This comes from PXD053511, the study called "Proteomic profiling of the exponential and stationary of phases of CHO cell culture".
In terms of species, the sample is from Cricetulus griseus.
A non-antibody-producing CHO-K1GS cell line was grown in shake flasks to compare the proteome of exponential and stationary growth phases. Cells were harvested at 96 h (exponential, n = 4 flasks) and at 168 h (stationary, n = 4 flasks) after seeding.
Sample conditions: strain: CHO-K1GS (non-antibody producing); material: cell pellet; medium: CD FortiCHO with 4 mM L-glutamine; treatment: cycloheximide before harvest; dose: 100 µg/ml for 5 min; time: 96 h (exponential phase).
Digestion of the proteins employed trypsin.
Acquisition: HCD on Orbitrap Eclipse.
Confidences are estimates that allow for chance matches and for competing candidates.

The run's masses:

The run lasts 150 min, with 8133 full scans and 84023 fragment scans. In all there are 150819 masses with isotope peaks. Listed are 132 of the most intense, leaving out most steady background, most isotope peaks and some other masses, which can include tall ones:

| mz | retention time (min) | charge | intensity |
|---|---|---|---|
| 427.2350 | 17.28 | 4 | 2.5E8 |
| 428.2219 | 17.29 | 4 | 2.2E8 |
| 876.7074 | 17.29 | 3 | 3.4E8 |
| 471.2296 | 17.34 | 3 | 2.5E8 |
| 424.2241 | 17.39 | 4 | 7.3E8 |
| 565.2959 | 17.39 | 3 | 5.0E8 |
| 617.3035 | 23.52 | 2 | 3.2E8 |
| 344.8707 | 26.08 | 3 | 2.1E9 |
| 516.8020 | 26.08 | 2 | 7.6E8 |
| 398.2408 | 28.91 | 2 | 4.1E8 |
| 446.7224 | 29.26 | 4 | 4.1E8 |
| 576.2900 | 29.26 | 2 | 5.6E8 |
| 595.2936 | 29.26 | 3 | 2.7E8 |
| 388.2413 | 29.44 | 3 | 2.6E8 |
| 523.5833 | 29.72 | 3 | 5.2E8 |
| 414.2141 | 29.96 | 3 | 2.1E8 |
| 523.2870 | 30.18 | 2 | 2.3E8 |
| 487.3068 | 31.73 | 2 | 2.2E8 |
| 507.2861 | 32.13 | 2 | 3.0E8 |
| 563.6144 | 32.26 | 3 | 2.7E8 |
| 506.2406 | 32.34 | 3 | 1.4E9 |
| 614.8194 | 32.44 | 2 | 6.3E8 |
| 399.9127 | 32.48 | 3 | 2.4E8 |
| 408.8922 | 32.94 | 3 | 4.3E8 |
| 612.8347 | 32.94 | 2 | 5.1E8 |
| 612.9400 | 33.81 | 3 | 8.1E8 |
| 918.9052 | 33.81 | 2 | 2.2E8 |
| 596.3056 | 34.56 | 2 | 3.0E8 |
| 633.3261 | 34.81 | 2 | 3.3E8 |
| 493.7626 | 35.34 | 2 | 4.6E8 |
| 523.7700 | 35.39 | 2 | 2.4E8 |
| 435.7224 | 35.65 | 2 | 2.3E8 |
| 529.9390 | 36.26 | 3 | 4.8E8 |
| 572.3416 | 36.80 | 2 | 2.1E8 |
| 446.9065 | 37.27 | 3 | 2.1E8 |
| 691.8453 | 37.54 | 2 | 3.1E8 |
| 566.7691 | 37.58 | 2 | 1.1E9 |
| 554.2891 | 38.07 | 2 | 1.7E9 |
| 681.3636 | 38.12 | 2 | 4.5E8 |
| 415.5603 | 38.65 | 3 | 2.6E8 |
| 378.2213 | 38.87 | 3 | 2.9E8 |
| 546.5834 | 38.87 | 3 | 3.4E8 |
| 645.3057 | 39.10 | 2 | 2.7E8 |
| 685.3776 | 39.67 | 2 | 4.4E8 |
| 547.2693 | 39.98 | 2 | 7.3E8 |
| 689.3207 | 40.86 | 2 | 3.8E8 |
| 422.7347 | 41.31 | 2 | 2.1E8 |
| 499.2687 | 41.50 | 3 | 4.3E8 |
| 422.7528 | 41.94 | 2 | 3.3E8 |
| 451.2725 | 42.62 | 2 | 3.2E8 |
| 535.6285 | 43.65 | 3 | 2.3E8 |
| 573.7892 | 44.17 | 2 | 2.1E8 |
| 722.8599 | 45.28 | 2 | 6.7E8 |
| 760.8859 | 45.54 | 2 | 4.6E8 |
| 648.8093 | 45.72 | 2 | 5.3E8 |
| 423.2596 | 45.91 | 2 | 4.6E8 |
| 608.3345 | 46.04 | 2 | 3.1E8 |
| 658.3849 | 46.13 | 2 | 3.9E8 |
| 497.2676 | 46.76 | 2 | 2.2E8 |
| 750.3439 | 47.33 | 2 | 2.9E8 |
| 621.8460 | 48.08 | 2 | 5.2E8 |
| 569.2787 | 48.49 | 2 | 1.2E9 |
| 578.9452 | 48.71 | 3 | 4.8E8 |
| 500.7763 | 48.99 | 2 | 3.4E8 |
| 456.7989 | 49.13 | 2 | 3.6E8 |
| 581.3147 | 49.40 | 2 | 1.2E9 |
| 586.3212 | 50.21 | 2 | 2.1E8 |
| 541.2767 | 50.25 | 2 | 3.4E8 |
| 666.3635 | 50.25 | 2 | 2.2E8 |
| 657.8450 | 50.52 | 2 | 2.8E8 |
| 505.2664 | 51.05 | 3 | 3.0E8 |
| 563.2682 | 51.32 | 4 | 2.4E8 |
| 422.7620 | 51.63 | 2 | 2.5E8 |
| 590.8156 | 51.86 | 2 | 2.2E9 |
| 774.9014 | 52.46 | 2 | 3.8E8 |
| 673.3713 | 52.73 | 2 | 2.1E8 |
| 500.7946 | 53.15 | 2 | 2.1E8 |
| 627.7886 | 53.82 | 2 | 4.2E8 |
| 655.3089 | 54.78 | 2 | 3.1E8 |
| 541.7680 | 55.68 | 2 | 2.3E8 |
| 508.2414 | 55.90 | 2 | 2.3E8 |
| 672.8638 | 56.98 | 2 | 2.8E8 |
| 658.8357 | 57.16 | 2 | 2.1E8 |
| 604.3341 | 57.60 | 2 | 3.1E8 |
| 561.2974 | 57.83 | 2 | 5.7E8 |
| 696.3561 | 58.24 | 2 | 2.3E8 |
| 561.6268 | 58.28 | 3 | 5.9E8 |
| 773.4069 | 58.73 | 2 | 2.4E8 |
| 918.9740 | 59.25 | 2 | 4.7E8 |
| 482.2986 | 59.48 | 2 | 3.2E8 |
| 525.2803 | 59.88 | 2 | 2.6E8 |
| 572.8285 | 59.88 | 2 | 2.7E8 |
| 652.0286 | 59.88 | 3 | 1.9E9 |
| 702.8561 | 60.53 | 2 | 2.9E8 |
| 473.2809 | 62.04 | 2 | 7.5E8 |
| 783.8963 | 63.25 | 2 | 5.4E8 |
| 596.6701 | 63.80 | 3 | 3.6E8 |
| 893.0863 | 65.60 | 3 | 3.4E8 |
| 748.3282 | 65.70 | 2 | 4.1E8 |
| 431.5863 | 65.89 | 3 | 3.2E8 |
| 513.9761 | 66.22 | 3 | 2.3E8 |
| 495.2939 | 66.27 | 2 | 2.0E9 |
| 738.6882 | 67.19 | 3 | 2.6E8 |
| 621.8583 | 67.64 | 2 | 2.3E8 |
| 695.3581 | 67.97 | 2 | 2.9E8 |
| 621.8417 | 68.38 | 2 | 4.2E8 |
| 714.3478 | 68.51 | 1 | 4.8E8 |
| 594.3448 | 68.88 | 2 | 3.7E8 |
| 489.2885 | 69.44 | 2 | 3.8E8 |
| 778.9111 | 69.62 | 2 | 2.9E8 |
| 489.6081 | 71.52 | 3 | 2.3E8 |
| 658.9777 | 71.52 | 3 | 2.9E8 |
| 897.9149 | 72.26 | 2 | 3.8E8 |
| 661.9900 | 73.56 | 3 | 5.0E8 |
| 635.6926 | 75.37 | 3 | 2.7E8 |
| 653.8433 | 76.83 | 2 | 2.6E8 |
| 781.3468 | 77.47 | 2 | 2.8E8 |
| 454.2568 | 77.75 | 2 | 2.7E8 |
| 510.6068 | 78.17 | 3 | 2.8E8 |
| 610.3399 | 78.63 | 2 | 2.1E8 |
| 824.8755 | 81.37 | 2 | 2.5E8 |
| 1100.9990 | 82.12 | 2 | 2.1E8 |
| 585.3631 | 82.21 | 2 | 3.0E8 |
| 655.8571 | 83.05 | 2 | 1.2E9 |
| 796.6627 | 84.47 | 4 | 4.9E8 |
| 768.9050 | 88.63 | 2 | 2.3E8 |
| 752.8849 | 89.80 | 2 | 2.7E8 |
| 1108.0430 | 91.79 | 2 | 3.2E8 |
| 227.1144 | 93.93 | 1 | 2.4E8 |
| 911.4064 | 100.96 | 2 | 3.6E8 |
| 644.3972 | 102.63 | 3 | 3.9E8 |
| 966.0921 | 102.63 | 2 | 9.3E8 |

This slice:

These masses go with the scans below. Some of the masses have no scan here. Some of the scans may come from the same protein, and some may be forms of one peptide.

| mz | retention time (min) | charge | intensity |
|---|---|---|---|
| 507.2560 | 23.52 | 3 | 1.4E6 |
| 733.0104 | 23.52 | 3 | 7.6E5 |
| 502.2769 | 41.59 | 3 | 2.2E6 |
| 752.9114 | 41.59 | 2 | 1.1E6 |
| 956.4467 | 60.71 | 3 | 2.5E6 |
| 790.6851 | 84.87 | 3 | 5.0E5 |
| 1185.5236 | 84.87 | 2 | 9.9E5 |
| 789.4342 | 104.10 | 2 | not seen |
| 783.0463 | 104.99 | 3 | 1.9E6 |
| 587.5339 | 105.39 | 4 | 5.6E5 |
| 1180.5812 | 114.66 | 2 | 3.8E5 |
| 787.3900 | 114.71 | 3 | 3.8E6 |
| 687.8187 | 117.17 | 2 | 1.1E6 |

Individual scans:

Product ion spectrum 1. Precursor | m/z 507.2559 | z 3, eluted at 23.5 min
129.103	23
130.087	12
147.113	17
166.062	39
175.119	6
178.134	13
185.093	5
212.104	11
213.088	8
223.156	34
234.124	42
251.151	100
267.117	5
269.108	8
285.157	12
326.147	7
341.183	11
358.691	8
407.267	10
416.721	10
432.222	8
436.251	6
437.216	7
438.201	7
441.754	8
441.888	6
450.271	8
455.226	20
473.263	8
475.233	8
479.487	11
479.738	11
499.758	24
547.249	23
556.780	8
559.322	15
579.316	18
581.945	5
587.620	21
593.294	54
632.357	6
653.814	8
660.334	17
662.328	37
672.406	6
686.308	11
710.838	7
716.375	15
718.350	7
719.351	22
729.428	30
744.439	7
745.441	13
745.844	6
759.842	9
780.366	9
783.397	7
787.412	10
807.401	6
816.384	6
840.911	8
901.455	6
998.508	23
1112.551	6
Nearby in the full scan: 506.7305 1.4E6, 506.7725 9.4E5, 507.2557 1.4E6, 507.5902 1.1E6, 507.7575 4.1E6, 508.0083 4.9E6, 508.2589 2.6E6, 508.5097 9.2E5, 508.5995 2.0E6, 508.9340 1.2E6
Interpreted peaks: 175.119 [y1], 432.222 [y3], 547.249 [y4], 660.334 [y5], 807.401 [y6]
Matches:
  SRPKDEFLDQER (very likely, 90%)
From: Nuclear speckle splicing regulatory protein 1 (Nsrp1, A0A9J7GC38)
Probable co-eluting peptide: LHPDKNPNNPNAHGDFLK, charge 4, m/z 507.76; its peaks: 147.113 [y1], 251.151 [b2], 407.267 [y3], 579.316 [y5], 716.375 [y6], 787.412 [y7], 901.455 [y8], 998.508 [y9], 1112.551 [y10]

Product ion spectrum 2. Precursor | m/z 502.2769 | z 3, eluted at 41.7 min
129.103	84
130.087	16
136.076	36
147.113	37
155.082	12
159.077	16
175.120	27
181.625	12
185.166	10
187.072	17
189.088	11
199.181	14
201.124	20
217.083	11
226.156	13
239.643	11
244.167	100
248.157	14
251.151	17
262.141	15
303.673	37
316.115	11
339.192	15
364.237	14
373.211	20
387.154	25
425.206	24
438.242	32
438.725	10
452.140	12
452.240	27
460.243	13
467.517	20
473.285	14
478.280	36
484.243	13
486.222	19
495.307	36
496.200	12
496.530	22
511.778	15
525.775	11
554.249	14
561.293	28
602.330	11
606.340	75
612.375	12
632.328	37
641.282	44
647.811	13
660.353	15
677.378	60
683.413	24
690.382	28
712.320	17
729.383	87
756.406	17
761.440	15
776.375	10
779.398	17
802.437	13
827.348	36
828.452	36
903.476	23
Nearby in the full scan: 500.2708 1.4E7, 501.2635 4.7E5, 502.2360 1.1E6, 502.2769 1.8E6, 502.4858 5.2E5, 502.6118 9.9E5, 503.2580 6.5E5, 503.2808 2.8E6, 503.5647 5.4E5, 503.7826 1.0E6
Interpreted peaks: 147.113 [y1], 244.167 [y2], 729.383 [y7], 828.452 [y8], 251.151 [b2], 364.237 [b3], 478.280 [b4], 239.643 [b4++], 606.340 [b5], 303.673 [b5++], 677.378 [b6], 339.192 [b6++], 129.103 [y1-H2O], 130.087 [y1-NH3], 226.156 [y2-H2O], 660.353 [b6-NH3], 316.115 [internal-GEE], 387.154 [internal-GEEA]
Matches:
  HLLNQAVGEEAVPK (near certain, 99%)
From: Nuclear speckle splicing regulatory protein 1 (Nsrp1, A0A9J7GC38)

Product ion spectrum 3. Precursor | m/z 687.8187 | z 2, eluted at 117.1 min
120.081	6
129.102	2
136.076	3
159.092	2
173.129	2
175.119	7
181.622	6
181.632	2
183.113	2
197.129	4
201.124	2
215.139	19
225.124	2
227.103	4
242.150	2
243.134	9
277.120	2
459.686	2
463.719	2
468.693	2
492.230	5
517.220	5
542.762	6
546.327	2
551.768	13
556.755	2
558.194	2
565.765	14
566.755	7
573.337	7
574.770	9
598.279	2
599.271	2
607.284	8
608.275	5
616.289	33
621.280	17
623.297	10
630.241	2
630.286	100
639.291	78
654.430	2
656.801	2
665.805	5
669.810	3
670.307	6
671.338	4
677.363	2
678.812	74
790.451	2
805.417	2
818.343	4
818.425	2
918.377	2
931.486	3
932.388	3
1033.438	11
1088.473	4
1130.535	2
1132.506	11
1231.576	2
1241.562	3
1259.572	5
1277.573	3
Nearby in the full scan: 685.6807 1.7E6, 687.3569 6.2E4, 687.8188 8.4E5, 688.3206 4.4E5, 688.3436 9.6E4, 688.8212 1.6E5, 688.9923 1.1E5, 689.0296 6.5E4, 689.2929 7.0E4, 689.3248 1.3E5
Interpreted peaks: 558.194 [y5], 818.343 [y7], 932.388 [y8], 1033.438 [y9], 1132.506 [y10], 243.134 [b2], 1259.572 [b11], 225.124 [b2-H2O], 1241.562 [b11-H2O], 215.139 [a2], 1231.576 [a11], 678.812 [precursor-H2O++], 242.150 [internal-LAG], 120.081 [Imm-F]
Matches:
  EIVTNFLAGFEP with a calcium ion in place of two protons (+37.947 Da) (unlocalised) (likely, 75%)
From: ATP synthase subunit alpha (Atp5f1a, A0A061ICE4), if the peptide is right

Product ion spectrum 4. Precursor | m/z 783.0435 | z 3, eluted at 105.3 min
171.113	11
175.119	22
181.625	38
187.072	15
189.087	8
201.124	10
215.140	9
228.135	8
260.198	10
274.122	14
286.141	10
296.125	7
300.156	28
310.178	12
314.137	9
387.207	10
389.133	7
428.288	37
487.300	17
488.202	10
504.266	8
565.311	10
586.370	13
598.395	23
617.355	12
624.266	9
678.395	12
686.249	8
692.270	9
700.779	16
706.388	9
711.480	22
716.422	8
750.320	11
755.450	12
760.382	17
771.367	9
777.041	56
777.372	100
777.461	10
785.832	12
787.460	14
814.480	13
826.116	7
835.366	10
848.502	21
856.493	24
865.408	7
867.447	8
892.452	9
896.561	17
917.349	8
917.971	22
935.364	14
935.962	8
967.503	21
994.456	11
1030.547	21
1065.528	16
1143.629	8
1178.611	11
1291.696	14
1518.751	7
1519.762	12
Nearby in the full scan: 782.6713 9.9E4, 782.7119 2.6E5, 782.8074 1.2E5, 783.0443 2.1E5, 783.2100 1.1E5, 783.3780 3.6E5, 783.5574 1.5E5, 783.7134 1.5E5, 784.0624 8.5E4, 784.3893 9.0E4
Interpreted peaks: 175.119 [y1], 565.311 [y5], 678.395 [y6], 777.461 [y7], 848.502 [y8], 892.452 [y16++], 935.962 [y17++], 777.041 [precursor-H2O+++], 777.372 [precursor-NH3+++], 228.135 [internal-AGV]
Matches:
  QGQYSPMAIEEQVAVIYAGVR with a calcium ion in place of two protons (+37.947 Da) (unlocalised) (toss-up, 40%)
From: ATP synthase subunit alpha (Atp5f1a, A0A061ICE4), if the peptide is right

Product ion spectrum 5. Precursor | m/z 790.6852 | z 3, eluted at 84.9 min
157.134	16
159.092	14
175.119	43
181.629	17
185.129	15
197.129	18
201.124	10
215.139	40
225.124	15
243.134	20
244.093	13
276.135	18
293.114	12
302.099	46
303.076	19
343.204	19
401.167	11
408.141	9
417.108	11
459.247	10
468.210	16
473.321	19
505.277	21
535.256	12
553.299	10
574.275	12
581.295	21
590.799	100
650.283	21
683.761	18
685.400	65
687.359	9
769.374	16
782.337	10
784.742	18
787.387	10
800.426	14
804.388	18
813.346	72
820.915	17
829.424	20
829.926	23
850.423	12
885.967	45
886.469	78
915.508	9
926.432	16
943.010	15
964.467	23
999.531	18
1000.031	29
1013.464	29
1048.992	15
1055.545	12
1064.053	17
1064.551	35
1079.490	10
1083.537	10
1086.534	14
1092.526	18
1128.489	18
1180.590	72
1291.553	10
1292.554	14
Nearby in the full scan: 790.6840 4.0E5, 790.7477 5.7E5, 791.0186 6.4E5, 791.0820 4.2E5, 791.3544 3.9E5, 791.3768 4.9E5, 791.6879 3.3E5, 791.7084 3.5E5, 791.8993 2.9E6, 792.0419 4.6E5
Interpreted peaks: 535.256 [y4], 650.283 [y5], 813.346 [y6], 926.432 [y7], 1013.464 [y8], 1128.489 [y9], 1291.553 [y10], 185.129 [b2], 787.387 [b8], 1079.490 [b10], 769.374 [b8-H2O], 157.134 [a2], 1292.554 [y10 iso1]
Matches:
  ALAEDSTVYEYDSIYDEMQK (very likely, 90%)
From: Nuclear speckle splicing regulatory protein 1 (Nsrp1, A0A9J7GC38)

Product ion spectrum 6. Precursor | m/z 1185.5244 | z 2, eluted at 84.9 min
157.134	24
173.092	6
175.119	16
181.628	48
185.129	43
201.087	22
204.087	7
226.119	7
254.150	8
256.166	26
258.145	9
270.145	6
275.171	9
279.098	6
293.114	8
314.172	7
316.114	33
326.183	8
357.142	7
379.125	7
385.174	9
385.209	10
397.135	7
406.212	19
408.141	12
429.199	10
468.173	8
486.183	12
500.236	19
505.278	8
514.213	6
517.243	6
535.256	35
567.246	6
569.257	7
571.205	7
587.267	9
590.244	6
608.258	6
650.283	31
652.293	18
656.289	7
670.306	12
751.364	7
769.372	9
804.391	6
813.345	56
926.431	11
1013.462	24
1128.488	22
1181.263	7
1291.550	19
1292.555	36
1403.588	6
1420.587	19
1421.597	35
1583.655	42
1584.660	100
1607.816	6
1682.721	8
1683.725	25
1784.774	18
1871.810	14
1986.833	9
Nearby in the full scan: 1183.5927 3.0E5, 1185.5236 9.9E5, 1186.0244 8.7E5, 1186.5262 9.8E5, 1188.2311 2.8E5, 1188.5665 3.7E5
The same neutral mass as scan 5, at another charge and at about the same time. Recurring here: that scan's b2, y4, y5, y6, y7, y8, y9 and y10.
Interpreted peaks: 275.171 [y2], 406.212 [y3], 535.256 [y4], 650.283 [y5], 813.345 [y6], 926.431 [y7], 1013.462 [y8], 1128.488 [y9], 1291.550 [y10], 1420.587 [y11], 1583.655 [y12], 1682.721 [y13], 185.129 [b2], 256.166 [b3], 385.209 [b4], 500.236 [b5], 587.267 [b6], 258.145 [y2-NH3], 517.243 [y4-H2O], 569.257 [b6-H2O], 670.306 [b7-H2O], 769.372 [b8-H2O], 157.134 [a2], 173.092 [internal-AE-CO], 201.087 [internal-AE], 279.098 [internal-YD], 293.114 [internal-YE], 314.172 [internal-LAE], 316.114 [internal-AED], 408.141 [internal-EYD], 429.199 [internal-LAED], 571.205 [internal-YEYD]
Matches:
  ALAEDSTVYEYDSIYDEMQK (near certain, 99%)
From: Nuclear speckle splicing regulatory protein 1 (Nsrp1, A0A9J7GC38)

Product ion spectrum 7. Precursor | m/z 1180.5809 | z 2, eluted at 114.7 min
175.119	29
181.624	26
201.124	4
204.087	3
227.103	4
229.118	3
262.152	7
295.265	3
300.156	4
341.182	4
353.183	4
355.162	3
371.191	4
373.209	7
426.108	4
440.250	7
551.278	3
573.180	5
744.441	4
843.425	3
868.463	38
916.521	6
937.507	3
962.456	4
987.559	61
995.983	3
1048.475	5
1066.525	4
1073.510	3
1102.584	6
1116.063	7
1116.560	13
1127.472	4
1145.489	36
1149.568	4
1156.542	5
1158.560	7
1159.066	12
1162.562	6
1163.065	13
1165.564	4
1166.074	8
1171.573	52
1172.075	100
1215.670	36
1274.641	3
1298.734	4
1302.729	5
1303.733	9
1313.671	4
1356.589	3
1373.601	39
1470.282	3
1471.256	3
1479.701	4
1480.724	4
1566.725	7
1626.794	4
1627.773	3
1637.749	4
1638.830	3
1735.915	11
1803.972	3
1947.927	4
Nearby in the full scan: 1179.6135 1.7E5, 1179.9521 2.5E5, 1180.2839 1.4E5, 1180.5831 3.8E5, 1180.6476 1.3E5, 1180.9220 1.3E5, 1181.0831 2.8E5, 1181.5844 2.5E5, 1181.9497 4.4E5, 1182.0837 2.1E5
Interpreted peaks: 175.119 [y1], 262.152 [y2], 744.441 [y6], 916.521 [y8], 987.559 [y9], 1102.584 [y10], 1215.670 [y11], 1066.525 [y20++], 1116.063 [y21++], 229.118 [b2], 300.156 [b3], 371.191 [b4], 1145.489 [b11], 1373.601 [b13], 1479.701 [y14-NH3], 353.183 [b4-H2O], 1127.472 [b11-H2O], 201.124 [a2], 1171.573 [precursor-H2O++], 1172.075 [precursor-NH3++], 1116.560 [y21++ iso1]
Matches:
  EVAAFAQFGSDLDAATQQLLSR plus a sodium ion in place of a proton (+21.982 Da), site not determined (very likely, 90%)
From: ATP synthase subunit alpha (Atp5f1a, A0A061ICE4)

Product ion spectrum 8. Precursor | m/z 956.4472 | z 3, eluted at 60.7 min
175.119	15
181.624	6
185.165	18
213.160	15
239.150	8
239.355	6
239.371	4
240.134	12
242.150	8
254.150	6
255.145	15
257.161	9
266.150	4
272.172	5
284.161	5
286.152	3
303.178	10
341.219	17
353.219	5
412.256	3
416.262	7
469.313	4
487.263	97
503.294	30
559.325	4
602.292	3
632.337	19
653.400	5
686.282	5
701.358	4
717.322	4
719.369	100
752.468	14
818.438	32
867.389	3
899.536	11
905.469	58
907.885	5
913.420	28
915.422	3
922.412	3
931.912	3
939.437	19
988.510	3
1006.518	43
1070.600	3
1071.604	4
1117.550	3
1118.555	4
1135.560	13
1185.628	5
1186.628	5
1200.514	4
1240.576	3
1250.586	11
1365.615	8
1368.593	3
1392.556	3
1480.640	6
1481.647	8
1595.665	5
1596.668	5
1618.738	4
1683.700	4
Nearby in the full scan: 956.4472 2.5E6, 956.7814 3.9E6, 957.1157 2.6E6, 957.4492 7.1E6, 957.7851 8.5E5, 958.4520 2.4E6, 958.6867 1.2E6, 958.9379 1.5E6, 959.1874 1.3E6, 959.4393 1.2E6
Interpreted peaks: 175.119 [y1], 303.178 [y2], 416.262 [y3], 503.294 [y4], 632.337 [y5], 719.369 [y6], 818.438 [y7], 905.469 [y8], 1006.518 [y9], 1135.560 [y10], 1250.586 [y11], 1365.615 [y12], 1480.640 [y13], 1595.665 [y14], 213.160 [b2], 341.219 [b3], 469.313 [b4], 653.400 [b6], 752.468 [b7], 899.536 [b8], 1070.600 [b10], 1185.628 [b11], 286.152 [y2-NH3], 701.358 [y6-H2O], 988.510 [y9-H2O], 1117.550 [y10-H2O], 922.412 [b17-H2O++], 185.165 [a2], 242.150 [internal-LQ], 257.161 [internal-QK], 266.150 [internal-PSV-H2O], 284.161 [internal-PSV], 412.256 [internal-KPSV], 602.292 [internal-PSVFGN], 1071.604 [b10 iso1], 1118.555 [y10-H2O iso1], 1186.628 [b11 iso1], 1481.647 [y13 iso1], 1596.668 [y14 iso1]
Matches:
  VLQKPSVFGNDSDDDDETSVSESLQR (near certain, 99%)
From: Nuclear speckle splicing regulatory protein 1 (Nsrp1, A0A9J7GC38)

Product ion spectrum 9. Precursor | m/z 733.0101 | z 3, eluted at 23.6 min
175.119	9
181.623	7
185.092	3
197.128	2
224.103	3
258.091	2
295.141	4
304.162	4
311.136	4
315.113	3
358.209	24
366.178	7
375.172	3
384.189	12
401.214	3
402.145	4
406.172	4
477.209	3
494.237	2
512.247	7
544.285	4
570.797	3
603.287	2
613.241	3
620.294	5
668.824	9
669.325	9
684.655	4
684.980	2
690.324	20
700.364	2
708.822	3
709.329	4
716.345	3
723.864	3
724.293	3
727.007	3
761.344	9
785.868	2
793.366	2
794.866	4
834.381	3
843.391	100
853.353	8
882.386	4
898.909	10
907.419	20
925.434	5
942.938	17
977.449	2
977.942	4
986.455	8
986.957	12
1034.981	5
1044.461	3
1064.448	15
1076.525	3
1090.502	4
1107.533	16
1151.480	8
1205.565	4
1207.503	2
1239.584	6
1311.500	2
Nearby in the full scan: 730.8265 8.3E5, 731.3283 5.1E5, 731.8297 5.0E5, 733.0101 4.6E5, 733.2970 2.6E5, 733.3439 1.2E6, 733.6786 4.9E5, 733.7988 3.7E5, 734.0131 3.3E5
Interpreted peaks: 175.119 [y1], 304.162 [y2], 761.344 [y7], 1044.461 [y10], 708.822 [y13++], 794.866 [y15++], 843.391 [y16++], 907.419 [y17++], 942.938 [y18++], 986.455 [y19++], 1034.981 [y20++], 690.324 [y20+++], 709.329 [y21+++], 384.189 [b5], 512.247 [b6], 834.381 [y16-H2O++], 898.909 [y17-NH3++], 977.449 [y19-H2O++], 977.942 [y19-NH3++], 295.141 [b4-H2O], 366.178 [b5-H2O], 494.237 [b6-H2O], 727.007 [precursor-H2O+++], 185.092 [internal-PS], 986.957 [y19++ iso1]
Matches:
  AGPSAQPATSREPADGAEAEER (near certain, 99%)
From: RIKEN cDNA 5031439G07 gene (Kiaa0930, A0A8C2LE99)
Probable co-eluting peptide: GPC[+57.0215]SPNPC[+57.0215]YNDGK, charge 2, m/z 733.30; its peaks: 315.113 [b3], 402.145 [b4], 613.241 [b6], 853.353 [y7], 1064.448 [y9], 1151.480 [y10]

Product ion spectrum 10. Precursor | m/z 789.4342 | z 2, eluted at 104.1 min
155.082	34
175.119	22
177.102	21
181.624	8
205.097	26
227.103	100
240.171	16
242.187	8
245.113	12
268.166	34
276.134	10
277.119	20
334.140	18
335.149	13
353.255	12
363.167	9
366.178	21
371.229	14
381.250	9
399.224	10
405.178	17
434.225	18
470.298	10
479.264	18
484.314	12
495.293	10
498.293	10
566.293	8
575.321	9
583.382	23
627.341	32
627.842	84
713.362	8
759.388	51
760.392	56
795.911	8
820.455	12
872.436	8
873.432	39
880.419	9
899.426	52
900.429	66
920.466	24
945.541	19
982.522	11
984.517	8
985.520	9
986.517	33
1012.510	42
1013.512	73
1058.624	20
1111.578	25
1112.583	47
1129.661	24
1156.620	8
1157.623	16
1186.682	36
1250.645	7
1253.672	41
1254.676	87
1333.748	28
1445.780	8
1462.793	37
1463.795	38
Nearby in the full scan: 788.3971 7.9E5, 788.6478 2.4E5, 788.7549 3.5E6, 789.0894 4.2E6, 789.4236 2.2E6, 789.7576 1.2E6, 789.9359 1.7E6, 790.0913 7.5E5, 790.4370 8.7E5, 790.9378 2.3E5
Interpreted peaks: 245.113 [y2], 242.187 [b2], 371.229 [b3], 484.314 [b4], 583.382 [b5], 945.541 [b8], 1058.624 [b9], 1129.661 [b10], 1186.682 [b11], 1333.748 [b12], 1462.793 [b13], 227.103 [y2-H2O], 1445.780 [b13-NH3], 276.134 [internal-AGF], 334.140 [internal-GFE], 363.167 [internal-TNF], 405.178 [internal-AGFE], 470.298 [internal-KEIV], 1463.795 [b13 iso1]
Matches:
  LKEIVTNFLAGFEP (near certain, 99%)
From: ATP synthase subunit alpha (Atp5f1a, A0A061ICE4)
Probable co-eluting peptide: IDHLSFGELVPGIINPLDGTEK, charge 3, m/z 788.76; its peaks: 366.178 [b3], 434.225 [y4], 479.264 [b4], 566.293 [b5], 713.362 [b6], 759.388 [y7], 873.432 [y8], 899.426 [b8], 986.517 [y9], 1012.510 [b9], 1111.578 [b10], 1156.620 [y11], 1253.672 [y12]

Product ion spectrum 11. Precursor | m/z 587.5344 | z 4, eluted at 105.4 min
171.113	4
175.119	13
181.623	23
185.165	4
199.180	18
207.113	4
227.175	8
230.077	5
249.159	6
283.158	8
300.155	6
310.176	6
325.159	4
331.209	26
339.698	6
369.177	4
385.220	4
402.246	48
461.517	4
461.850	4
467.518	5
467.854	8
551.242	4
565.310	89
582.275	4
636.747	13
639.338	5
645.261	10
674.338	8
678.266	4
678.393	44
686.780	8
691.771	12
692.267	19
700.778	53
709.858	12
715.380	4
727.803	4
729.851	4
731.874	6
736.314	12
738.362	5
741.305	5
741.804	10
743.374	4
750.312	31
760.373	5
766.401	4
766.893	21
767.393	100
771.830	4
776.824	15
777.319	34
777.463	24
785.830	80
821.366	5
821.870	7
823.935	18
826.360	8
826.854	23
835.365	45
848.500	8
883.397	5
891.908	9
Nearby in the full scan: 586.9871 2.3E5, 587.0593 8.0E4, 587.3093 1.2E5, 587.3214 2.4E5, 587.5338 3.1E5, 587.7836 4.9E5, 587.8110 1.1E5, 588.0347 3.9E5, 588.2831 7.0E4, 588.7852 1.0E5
Interpreted peaks: 175.119 [y1], 331.209 [y3], 402.246 [y4], 565.310 [y5], 283.158 [y5++], 678.393 [y6], 339.698 [y6++], 777.463 [y7], 848.500 [y8], 385.220 [y4-NH3]
Matches:
  QGQYSPMAIEEQVAVIYAGVR with a calcium ion in place of two protons (+37.947 Da); the site is not settled (toss-up, 40%)
From: ATP synthase subunit alpha (Atp5f1a, A0A061ICE4), if the peptide is right

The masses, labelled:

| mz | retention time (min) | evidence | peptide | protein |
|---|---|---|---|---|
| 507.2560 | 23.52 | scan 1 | SRPKDEFLDQER | Nsrp1 |
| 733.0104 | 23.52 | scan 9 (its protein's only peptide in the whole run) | AGPSAQPATSREPADGAEAEER | RIKEN cDNA 5031439G07 gene (A0A8C2LE99) (rests on one peptide) |
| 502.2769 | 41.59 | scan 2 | HLLNQAVGEEAVPK | Nsrp1 |
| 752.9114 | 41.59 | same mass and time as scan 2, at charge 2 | HLLNQAVGEEAVPK | Nsrp1 |
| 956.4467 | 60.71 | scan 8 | VLQKPSVFGNDSDDDDETSVSESLQR | Nsrp1 |
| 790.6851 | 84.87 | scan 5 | ALAEDSTVYEYDSIYDEMQK | Nsrp1 |
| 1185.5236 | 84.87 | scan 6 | ALAEDSTVYEYDSIYDEMQK | Nsrp1 |
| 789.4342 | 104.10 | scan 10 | LKEIVTNFLAGFEP | Atp5f1a |
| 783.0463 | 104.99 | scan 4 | QGQYSPMAIEEQVAVIYAGVR, carrying a calcium ion in place of two protons (+37.947 Da) at an undetermined site (only a guess) | Atp5f1a, if the peptide is right |
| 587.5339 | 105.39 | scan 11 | QGQYSPMAIEEQVAVIYAGVR with a calcium ion in place of two protons (+37.947 Da); the site is not settled (only a guess) | Atp5f1a, if the peptide is right |
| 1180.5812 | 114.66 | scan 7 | EVAAFAQFGSDLDAATQQLLSR plus a sodium ion in place of a proton (+21.982 Da), site not determined | Atp5f1a |
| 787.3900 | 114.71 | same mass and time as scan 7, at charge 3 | EVAAFAQFGSDLDAATQQLLSR with a sodium ion in place of a proton (+21.982 Da) (unlocalised) | Atp5f1a |
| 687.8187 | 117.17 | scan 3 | EIVTNFLAGFEP + a calcium ion in place of two protons (+37.947 Da) (site open) (uncertain) | Atp5f1a, if the peptide is right |

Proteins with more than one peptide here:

- Scans 1, 2, 5, 6 and 8: 4 peptides of Nuclear speckle splicing regulatory protein 1 (Nsrp1, A0A9J7GC38). These scans cover residues 22-47, 65-84, 186-199 and 442-453 of its 539 residues.
- Scans 7 and 10: 2 peptides of ATP synthase subunit alpha (Atp5f1a, A0A061ICE4). These scans cover residues 442-463 and 540-553 of its 553 residues. Scans 3, 4 and 11 may belong here too.